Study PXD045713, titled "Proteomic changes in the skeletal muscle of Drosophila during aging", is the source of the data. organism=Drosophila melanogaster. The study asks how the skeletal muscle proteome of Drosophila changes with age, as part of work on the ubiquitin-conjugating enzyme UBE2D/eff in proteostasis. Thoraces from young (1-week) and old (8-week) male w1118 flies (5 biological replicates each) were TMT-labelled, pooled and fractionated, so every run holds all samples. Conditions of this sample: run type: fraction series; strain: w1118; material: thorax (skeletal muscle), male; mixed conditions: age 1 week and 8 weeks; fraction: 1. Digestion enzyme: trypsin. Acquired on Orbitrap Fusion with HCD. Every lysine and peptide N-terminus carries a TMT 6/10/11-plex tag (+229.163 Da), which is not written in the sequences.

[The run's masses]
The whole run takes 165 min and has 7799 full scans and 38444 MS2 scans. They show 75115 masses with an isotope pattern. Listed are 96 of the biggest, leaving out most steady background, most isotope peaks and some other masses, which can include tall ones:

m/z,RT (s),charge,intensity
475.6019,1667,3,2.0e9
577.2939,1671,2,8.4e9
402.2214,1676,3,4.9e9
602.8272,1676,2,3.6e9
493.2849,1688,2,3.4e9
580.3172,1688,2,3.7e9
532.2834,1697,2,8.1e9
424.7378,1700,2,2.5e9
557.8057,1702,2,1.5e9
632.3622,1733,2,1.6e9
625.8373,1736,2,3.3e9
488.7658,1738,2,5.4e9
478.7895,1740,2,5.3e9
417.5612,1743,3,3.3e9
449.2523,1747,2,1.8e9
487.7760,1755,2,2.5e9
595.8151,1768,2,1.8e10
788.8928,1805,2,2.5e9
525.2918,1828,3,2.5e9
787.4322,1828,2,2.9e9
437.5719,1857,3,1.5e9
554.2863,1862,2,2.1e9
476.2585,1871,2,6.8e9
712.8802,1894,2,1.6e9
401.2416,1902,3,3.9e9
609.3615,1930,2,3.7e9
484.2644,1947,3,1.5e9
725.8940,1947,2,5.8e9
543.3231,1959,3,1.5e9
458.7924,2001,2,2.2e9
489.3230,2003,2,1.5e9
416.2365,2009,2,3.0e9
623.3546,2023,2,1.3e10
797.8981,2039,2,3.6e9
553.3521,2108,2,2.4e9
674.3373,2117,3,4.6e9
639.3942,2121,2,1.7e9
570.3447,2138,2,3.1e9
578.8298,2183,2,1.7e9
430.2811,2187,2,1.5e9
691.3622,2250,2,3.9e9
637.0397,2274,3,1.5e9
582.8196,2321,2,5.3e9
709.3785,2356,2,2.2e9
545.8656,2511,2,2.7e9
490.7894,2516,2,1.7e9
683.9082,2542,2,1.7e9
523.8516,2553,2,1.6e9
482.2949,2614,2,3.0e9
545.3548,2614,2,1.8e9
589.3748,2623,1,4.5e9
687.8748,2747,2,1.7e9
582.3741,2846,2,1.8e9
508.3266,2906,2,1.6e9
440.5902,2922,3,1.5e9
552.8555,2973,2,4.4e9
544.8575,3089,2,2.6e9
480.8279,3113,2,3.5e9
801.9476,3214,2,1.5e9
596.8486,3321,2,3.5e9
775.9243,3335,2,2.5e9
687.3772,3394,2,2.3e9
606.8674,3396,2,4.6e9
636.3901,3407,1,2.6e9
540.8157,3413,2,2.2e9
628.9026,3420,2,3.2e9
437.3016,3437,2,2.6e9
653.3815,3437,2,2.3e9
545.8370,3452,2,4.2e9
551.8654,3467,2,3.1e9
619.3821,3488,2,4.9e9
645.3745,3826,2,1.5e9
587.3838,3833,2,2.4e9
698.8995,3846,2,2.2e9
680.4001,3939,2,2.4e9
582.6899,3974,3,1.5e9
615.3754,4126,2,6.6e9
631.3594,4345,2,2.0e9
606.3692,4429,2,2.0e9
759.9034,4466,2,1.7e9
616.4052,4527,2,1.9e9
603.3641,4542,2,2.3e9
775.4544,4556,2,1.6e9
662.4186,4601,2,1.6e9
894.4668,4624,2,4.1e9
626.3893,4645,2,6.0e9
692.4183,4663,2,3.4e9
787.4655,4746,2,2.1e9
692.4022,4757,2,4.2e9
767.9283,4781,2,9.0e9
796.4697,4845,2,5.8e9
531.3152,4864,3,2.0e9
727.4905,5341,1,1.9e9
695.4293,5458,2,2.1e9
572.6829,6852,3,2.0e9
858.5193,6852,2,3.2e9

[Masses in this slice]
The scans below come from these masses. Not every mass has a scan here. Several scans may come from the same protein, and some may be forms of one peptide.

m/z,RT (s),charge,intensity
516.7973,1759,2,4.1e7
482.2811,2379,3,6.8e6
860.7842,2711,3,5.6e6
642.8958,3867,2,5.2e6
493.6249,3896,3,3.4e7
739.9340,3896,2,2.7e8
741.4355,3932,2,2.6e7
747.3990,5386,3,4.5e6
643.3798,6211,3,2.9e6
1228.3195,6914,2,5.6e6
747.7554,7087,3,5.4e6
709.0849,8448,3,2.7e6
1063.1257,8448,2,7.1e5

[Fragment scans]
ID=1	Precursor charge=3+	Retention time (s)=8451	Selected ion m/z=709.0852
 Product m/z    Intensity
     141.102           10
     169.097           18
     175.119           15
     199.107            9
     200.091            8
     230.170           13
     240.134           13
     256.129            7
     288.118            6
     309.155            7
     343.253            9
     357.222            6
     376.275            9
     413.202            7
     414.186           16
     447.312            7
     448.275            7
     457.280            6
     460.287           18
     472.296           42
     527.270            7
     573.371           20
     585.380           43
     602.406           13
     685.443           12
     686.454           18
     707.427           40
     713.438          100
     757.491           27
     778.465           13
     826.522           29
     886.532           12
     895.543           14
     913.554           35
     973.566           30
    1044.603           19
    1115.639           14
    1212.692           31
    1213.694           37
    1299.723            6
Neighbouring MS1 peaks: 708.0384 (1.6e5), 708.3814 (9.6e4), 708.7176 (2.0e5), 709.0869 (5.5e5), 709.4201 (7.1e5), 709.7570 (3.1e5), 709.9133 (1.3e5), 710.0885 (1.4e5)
Matched peaks: 175.119 is y1 +R, 460.287 is y4 +SVV, 573.371 is y5 +L, 686.454 is y6 +L, 757.491 is y7 +A, 886.532 is y8 +E, 973.566 is y9 +S, 1044.603 is y10 +A, 1115.639 is y11 +A, 1212.692 is y12 +P, 1299.723 is y13 +S, 343.253 is b1 +L, 472.296 is b2 +E, 585.380 is b3 +L, 713.438 is b4 +Q, 826.522 is b5 +I, 913.554 is b6 +S, 895.543 is b6-H2O, 685.443 is a4, 141.102 is int. PA-CO, 169.097 is int. PA, 240.134 is int. PAA, 256.129 is int. SPA, 288.118 is int. ASE, 230.170 is cleaved tag, 1213.694 is y12+i
Possible sequences: {"LELQISPAASEALLSVVR": "confident"}
From: MIP04818p (CG14786-RA, C3KGM3)

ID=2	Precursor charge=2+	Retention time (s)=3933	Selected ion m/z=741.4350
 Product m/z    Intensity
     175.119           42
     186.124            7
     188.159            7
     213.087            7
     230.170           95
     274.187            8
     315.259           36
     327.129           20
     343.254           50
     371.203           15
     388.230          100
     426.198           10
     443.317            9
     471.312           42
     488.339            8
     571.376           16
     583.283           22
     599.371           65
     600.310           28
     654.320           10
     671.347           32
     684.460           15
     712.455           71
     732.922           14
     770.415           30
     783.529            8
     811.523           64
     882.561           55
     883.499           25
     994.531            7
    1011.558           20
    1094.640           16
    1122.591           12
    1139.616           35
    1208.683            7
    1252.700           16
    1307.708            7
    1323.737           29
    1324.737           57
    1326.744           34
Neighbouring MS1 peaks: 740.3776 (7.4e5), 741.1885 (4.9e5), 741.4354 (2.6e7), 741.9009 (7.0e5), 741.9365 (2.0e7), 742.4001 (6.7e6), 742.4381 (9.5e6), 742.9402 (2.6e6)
Matched peaks: 175.119 is y1 +R, 274.187 is y2 +V, 388.230 is y3 +N, 600.310 is y5 +PD, 671.347 is y6 +A, 770.415 is y7 +V, 883.499 is y8 +L, 1011.558 is y9 +Q, 1139.616 is y10 +Q, 343.254 is b1 +L, 471.312 is b2 +Q, 599.371 is b3 +Q, 712.455 is b4 +L, 811.523 is b5 +V, 882.561 is b6 +A, 1094.640 is b8 +PD, 1208.683 is b9 +N, 371.203 is y3-NH3, 583.283 is y5-NH3, 654.320 is y6-NH3, 994.531 is y9-NH3, 1122.591 is y10-NH3, 315.259 is a1, 443.317 is a2, 571.376 is a3, 684.460 is a4, 783.529 is a5, 732.922 is p-NH3²⁺, 213.087 is int. PD, 327.129 is int. PDN, 426.198 is int. PDNV, 230.170 is cleaved tag
Possible sequences: {"LQQLVAPDNVR": "confident"}
From: Serine protease inhibitor 27A (Spn27A, Q9V3N1)

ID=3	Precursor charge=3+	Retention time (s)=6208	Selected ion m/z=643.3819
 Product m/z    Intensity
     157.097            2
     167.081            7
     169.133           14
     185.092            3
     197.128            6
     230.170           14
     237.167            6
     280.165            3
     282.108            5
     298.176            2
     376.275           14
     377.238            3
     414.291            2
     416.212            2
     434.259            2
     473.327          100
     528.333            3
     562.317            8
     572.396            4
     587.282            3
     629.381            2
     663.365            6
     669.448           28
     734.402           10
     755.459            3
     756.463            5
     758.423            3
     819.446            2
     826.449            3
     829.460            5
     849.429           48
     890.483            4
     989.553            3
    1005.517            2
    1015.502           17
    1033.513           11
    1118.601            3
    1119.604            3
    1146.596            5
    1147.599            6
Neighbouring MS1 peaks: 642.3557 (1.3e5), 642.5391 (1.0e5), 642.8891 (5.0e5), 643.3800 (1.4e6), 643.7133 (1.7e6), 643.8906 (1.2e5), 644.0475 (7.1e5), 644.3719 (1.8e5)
Matched peaks: 376.275 is y1 +K, 473.327 is y2 +P, 237.167 is y2²⁺, 572.396 is y3 +V, 669.448 is y4 +P, 377.238 is b1 +F, 434.259 is b2 +G, 562.317 is b3 +Q, 663.365 is b4 +T, 734.402 is b5 +A, 849.429 is b6 +D, 1033.513 is b8 +PS, 1146.596 is b9 +L, 1015.502 is b8-H2O, 1005.517 is a8, 1118.601 is a9, 157.097 is int. PS-CO, 167.081 is int. PS-H2O, 169.133 is int. PV-CO, 185.092 is int. PS, 197.128 is int. PV, 280.165 is int. PSL-H2O, 298.176 is int. PSL, 230.170 is cleaved tag, 1119.604 is a9+i, 1147.599 is b9+i
Possible sequences: {"FGQTADPSLLPVPK": "confident"}
From: CDK-activating kinase assembly factor MAT1 (Mat1, Q8SX08)

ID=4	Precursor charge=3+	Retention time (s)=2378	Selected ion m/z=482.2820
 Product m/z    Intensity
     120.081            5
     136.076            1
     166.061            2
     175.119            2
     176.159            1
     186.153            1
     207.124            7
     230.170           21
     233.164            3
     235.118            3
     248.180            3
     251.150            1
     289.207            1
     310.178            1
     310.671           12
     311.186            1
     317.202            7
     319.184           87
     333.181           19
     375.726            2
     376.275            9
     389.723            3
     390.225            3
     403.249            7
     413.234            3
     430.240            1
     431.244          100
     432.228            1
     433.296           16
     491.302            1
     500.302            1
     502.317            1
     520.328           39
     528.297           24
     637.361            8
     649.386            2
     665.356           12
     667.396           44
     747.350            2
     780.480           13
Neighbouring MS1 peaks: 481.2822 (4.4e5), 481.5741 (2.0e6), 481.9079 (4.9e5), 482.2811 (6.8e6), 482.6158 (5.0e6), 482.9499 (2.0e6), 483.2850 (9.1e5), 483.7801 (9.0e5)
Matched peaks: 376.275 is y1 +K, 433.296 is y2 +G, 520.328 is y3 +S, 667.396 is y4 +F, 780.480 is y5 +L, 317.202 is b1 +S, 431.244 is b2 +N, 528.297 is b3 +P, 665.356 is b4 +H, 333.181 is b4²⁺, 389.723 is b5²⁺ +L, 502.317 is y3-H2O, 649.386 is y4-H2O, 413.234 is b2-H2O, 289.207 is a1, 403.249 is a2, 500.302 is a3, 637.361 is a4, 207.124 is int. PH-CO, 235.118 is int. PH, 251.150 is int. HL, 120.081 is Imm-F, 230.170 is cleaved tag
Possible sequences: {"SNPHLFSGK": "confident"}
From: Chascon, isoform D (chas, X2JE77)

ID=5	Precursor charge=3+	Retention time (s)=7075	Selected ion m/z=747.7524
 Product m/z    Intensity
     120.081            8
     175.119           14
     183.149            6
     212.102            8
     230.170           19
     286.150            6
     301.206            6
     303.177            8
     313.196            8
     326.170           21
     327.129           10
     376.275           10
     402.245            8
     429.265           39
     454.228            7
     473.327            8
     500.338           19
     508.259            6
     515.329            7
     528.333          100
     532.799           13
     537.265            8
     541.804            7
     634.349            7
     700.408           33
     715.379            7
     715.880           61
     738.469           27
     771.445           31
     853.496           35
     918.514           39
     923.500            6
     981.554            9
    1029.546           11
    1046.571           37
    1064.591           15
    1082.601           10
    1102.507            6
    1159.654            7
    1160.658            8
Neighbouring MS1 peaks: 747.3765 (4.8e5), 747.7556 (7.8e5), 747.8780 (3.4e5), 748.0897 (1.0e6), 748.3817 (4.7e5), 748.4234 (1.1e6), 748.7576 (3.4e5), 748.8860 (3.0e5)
Matched peaks: 175.119 is y1 +R, 303.177 is y2 +Q, 402.245 is y3 +V, 515.329 is y4 +L, 700.408 is y6 +GQ, 771.445 is y7 +A, 918.514 is y8 +F, 1046.571 is y9 +Q, 1159.654 is y10 +I, 301.206 is b1 +A, 429.265 is b2 +Q, 528.333 is b3 +V, 738.469 is b5 +PL, 853.496 is b6 +D, 981.554 is b7 +Q, 1082.601 is b8 +T, 286.150 is y2-NH3, 1029.546 is y9-NH3, 1064.591 is b8-H2O, 500.338 is a3, 326.170 is int. PLD, 454.228 is int. PLDQ, 120.081 is Imm-F, 230.170 is cleaved tag, 1160.658 is y10+i
Possible sequences: {"AQVPLDQTIQFAGQLVQR": "confident"}
From: MIP04818p (CG14786-RA, C3KGM3)

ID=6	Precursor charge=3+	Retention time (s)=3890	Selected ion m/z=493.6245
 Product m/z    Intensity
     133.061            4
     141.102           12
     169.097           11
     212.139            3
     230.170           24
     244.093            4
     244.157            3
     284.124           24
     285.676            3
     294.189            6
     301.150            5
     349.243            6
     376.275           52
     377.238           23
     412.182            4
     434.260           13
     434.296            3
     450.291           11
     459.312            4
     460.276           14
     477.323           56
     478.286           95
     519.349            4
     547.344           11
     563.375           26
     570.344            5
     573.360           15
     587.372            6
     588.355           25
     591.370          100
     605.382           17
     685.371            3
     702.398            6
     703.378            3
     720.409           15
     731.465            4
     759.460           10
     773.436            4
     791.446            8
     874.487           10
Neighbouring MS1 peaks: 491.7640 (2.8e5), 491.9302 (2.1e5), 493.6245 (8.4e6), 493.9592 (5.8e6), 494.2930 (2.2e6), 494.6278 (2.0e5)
Matched peaks: 376.275 is y1 +K, 477.323 is y2 +T, 605.382 is y3 +Q, 720.409 is y4 +D, 791.446 is y5 +A, 377.238 is b1 +F, 478.286 is b2 +T, 591.370 is b3 +I, 759.460 is b5 +PA, 874.487 is b6 +D, 459.312 is y2-H2O, 587.372 is y3-H2O, 588.355 is y3-NH3, 294.189 is y3-H2O²⁺, 702.398 is y4-H2O, 703.378 is y4-NH3, 773.436 is y5-H2O, 460.276 is b2-H2O, 573.360 is b3-H2O, 349.243 is a1, 450.291 is a2, 563.375 is a3, 731.465 is a5, 141.102 is int. PA-CO, 169.097 is int. PA, 244.093 is int. DQ, 284.124 is int. PAD, 412.182 is int. PADQ, 230.170 is cleaved tag
Possible sequences: {"FTIPADQTK": "confident"}
From: Protein yellow (yellow-c, Q9VJQ3)

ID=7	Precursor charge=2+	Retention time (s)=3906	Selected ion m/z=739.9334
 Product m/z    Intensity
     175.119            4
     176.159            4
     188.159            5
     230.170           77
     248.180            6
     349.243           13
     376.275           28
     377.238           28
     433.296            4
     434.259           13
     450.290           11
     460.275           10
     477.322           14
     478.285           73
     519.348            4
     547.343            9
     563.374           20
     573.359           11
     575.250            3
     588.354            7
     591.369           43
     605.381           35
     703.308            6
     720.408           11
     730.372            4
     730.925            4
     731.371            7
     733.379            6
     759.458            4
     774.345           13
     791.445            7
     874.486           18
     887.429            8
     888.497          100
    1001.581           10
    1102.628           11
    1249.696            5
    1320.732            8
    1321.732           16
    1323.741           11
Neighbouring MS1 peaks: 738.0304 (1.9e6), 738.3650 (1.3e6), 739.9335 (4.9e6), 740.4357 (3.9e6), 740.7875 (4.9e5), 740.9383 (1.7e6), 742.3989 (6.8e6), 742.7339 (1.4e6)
The same neutral mass as scan 6, in a different charge state and at about the same time. The peaks in common include that scan's b3, b5, b6, y1, y2, y3, y4 and y5.
Matched peaks: 376.275 is y1 +K, 477.322 is y2 +T, 605.381 is y3 +Q, 720.408 is y4 +D, 791.445 is y5 +A, 888.497 is y6 +P, 1001.581 is y7 +I, 1102.628 is y8 +T, 377.238 is b1 +F, 478.285 is b2 +T, 591.369 is b3 +I, 759.458 is b5 +PA, 874.486 is b6 +D, 588.354 is y3-NH3, 460.275 is b2-H2O, 573.359 is b3-H2O, 349.243 is a1, 450.290 is a2, 563.374 is a3, 730.925 is p-H2O²⁺, 230.170 is cleaved tag
Possible sequences: {"FTIPADQTK": "confident"}
From: Protein yellow (yellow-c, Q9VJQ3)

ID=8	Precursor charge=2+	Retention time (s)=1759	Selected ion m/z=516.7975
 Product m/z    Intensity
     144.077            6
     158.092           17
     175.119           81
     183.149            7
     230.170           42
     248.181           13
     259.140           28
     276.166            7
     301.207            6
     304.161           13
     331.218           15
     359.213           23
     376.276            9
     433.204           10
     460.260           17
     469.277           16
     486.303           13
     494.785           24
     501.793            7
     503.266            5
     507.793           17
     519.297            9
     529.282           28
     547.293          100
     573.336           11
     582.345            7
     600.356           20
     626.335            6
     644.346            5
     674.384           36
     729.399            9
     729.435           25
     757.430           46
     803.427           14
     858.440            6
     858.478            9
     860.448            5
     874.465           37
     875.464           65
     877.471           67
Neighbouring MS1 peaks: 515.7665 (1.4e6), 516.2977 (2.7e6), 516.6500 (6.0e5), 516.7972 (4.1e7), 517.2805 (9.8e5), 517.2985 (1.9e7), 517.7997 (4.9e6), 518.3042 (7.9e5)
Matched peaks: 175.119 is y1 +R, 276.166 is y2 +T, 486.303 is y4 +PI, 573.336 is y5 +S, 674.384 is y6 +T, 359.213 is b1 +E, 460.260 is b2 +T, 547.293 is b3 +S, 644.346 is b4 +P, 757.430 is b5 +I, 858.478 is b6 +T, 158.092 is y1-NH3, 259.140 is y2-NH3, 469.277 is y4-NH3, 529.282 is b3-H2O, 626.335 is b4-H2O, 331.218 is a1, 519.297 is a3, 729.435 is a5, 507.793 is p-H2O²⁺, 230.170 is cleaved tag
Possible sequences: {"ETSPITR": "confident"}
From: TBC1 domain family member 30 (blobby, A0A0B4LH08)

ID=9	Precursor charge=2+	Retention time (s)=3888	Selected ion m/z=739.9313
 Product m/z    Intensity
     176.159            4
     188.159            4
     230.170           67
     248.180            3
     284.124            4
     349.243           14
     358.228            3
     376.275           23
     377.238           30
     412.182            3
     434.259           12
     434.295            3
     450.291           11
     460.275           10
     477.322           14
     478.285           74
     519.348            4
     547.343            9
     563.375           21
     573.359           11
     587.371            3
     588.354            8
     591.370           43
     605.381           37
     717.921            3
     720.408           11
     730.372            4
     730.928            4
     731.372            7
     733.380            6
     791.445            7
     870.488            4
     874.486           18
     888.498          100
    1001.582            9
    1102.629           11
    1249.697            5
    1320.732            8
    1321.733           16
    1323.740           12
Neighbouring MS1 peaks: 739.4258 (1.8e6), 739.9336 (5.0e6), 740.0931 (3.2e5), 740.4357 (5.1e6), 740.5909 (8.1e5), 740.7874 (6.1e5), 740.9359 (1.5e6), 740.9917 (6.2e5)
The same neutral mass as scan 6, at another charge and at about the same time. Recurring here: scan 6's b2, b3, b6, y1, y2, y3, y4 and y5.
Matched peaks: 376.275 is y1 +K, 477.322 is y2 +T, 605.381 is y3 +Q, 720.408 is y4 +D, 791.445 is y5 +A, 888.498 is y6 +P, 1001.582 is y7 +I, 1102.629 is y8 +T, 377.238 is b1 +F, 478.285 is b2 +T, 591.370 is b3 +I, 874.486 is b6 +PAD, 587.371 is y3-H2O, 588.354 is y3-NH3, 870.488 is y6-H2O, 460.275 is b2-H2O, 573.359 is b3-H2O, 349.243 is a1, 450.291 is a2, 563.375 is a3, 730.928 is p-H2O²⁺, 284.124 is int. PAD, 412.182 is int. PADQ, 230.170 is cleaved tag
Possible sequences: {"FTIPADQTK": "confident"}
From: Protein yellow (yellow-c, Q9VJQ3)

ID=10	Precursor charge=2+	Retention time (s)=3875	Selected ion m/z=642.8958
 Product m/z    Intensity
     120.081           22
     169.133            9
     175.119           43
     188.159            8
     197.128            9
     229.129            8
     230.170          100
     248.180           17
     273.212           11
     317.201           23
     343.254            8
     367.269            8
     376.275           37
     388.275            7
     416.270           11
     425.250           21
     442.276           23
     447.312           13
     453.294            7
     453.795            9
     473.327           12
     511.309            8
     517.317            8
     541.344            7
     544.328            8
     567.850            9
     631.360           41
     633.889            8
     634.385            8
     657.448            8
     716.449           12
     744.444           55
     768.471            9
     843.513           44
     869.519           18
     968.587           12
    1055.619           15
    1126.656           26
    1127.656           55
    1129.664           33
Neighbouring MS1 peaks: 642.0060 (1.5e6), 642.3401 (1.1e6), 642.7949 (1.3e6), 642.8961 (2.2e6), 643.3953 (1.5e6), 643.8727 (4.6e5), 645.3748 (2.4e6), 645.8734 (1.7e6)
Matched peaks: 175.119 is y1 +R, 442.276 is y4 +PVA, 541.344 is y5 +V, 768.471 is y7 +NL, 869.519 is y8 +T, 968.587 is y9 +V, 317.201 is b1 +S, 416.270 is b2 +V, 517.317 is b3 +T, 631.360 is b4 +N, 744.444 is b5 +L, 843.513 is b6 +V, 229.129 is y2-NH3, 425.250 is y4-NH3, 388.275 is a2, 716.449 is a5, 633.889 is p-H2O²⁺, 634.385 is p-NH3²⁺, 169.133 is int. VP-CO, 197.128 is int. VP, 230.170 is cleaved tag
Possible sequences: {"SVTNLVPVAR": "confident"}
From: Pyridine nucleotide-disulfide oxidoreductase domain-containing protein 1 (Pyroxd1, Q9VIP2)

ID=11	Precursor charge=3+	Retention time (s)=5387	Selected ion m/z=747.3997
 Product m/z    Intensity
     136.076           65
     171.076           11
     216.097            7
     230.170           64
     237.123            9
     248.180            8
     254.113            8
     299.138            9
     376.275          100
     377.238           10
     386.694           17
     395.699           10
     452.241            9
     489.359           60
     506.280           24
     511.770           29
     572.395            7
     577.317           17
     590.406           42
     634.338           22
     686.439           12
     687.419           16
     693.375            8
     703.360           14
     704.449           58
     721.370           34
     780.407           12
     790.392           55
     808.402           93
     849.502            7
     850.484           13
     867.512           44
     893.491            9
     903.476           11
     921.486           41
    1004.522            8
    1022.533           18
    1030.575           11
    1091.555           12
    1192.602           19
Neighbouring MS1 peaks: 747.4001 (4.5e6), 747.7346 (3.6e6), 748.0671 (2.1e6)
Matched peaks: 376.275 is y1 +K, 489.359 is y2 +L, 590.406 is y3 +T, 704.449 is y4 +N, 867.512 is y5 +Y, 1030.575 is y6 +Y, 377.238 is b1 +F, 506.280 is b2 +E, 577.317 is b3 +A, 634.338 is b4 +G, 721.370 is b5 +S, 808.402 is b6 +S, 921.486 is b7 +L, 1022.533 is b8 +T, 572.395 is y3-H2O, 686.439 is y4-H2O, 687.419 is y4-NH3, 849.502 is y5-H2O, 850.484 is y5-NH3, 703.360 is b5-H2O, 790.392 is b6-H2O, 903.476 is b7-H2O, 1004.522 is b8-H2O, 1091.555 is b9-H2O, 1192.602 is b10-H2O, 693.375 is a5, 780.407 is a6, 893.491 is a7, 216.097 is int. NT, 136.076 is Imm-Y, 230.170 is cleaved tag
Possible sequences: {"FEAGSSLTSTYYNTLK": "confident"}
From: Zye (zye, Q9VPG1)

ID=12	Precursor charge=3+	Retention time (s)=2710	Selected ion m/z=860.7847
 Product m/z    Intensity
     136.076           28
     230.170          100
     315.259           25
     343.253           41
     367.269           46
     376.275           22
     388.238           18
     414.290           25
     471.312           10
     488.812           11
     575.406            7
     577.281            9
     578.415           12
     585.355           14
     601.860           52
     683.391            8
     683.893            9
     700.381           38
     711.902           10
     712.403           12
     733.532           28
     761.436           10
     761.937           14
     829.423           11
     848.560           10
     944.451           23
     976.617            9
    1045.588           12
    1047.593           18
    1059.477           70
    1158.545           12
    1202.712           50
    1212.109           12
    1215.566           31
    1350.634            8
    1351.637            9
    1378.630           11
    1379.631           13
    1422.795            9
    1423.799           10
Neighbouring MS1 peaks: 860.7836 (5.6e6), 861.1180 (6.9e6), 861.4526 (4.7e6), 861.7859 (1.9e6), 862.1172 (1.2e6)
Matched peaks: 376.275 is y1 +K, 733.532 is y2 +K, 367.269 is y2²⁺, 848.560 is y3 +D, 976.617 is y4 +Q, 488.812 is y4²⁺, 1202.712 is y6 +PE, 601.860 is y6²⁺, 683.391 is y7²⁺ +Y, 1422.795 is y8 +G, 711.902 is y8²⁺, 761.436 is y9²⁺ +V, 343.253 is b1 +I, 414.290 is b2 +A, 471.312 is b3 +G, 585.355 is b4 +N, 700.381 is b5 +D, 829.423 is b6 +E, 944.451 is b7 +D, 1059.477 is b8 +D, 1158.545 is b9 +V, 1215.566 is b10 +G, 1378.630 is b11 +Y, 315.259 is a1, 1350.634 is a11, 136.076 is Imm-Y, 230.170 is cleaved tag, 683.893 is y7²⁺+i, 712.403 is y8²⁺+i, 761.937 is y9²⁺+i, 1351.637 is a11+i, 1379.631 is b11+i, 1423.799 is y8+i
Possible sequences: {"IAGNDEDDVGYPEQDKK": "confident"}
From: Chascon, isoform D (chas, X2JE77)

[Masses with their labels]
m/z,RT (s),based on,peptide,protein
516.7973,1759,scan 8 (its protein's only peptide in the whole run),ETSPITR,blobby (rests on one peptide)
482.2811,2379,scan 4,SNPHLFSGK,chas
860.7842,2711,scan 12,IAGNDEDDVGYPEQDKK,chas
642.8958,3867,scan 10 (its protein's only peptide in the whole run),SVTNLVPVAR,Pyroxd1 (rests on one peptide)
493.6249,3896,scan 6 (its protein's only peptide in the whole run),FTIPADQTK,yellow-c (rests on one peptide)
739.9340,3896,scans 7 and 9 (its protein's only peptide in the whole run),FTIPADQTK,yellow-c (rests on one peptide)
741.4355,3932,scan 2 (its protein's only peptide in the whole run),LQQLVAPDNVR,Spn27A (rests on one peptide)
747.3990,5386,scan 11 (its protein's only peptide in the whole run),FEAGSSLTSTYYNTLK,zye (rests on one peptide)
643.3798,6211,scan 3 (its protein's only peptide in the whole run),FGQTADPSLLPVPK,Mat1 (rests on one peptide)
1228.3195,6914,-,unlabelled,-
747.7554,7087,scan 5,AQVPLDQTIQFAGQLVQR,MIP04818p (C3KGM3)
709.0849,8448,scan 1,LELQISPAASEALLSVVR,MIP04818p (C3KGM3)
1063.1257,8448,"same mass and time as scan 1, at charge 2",LELQISPAASEALLSVVR,MIP04818p (C3KGM3)

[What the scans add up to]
- Scans 1 and 5: 2 peptides of MIP04818p (CG14786-RA, C3KGM3). These scans cover residues 410-427 and 638-655 of its 1092 residues.
- Scans 4 and 12: 2 peptides of Chascon, isoform D (chas, X2JE77). These scans cover residues 1406-1414 and 1441-1457 of its 1558 residues.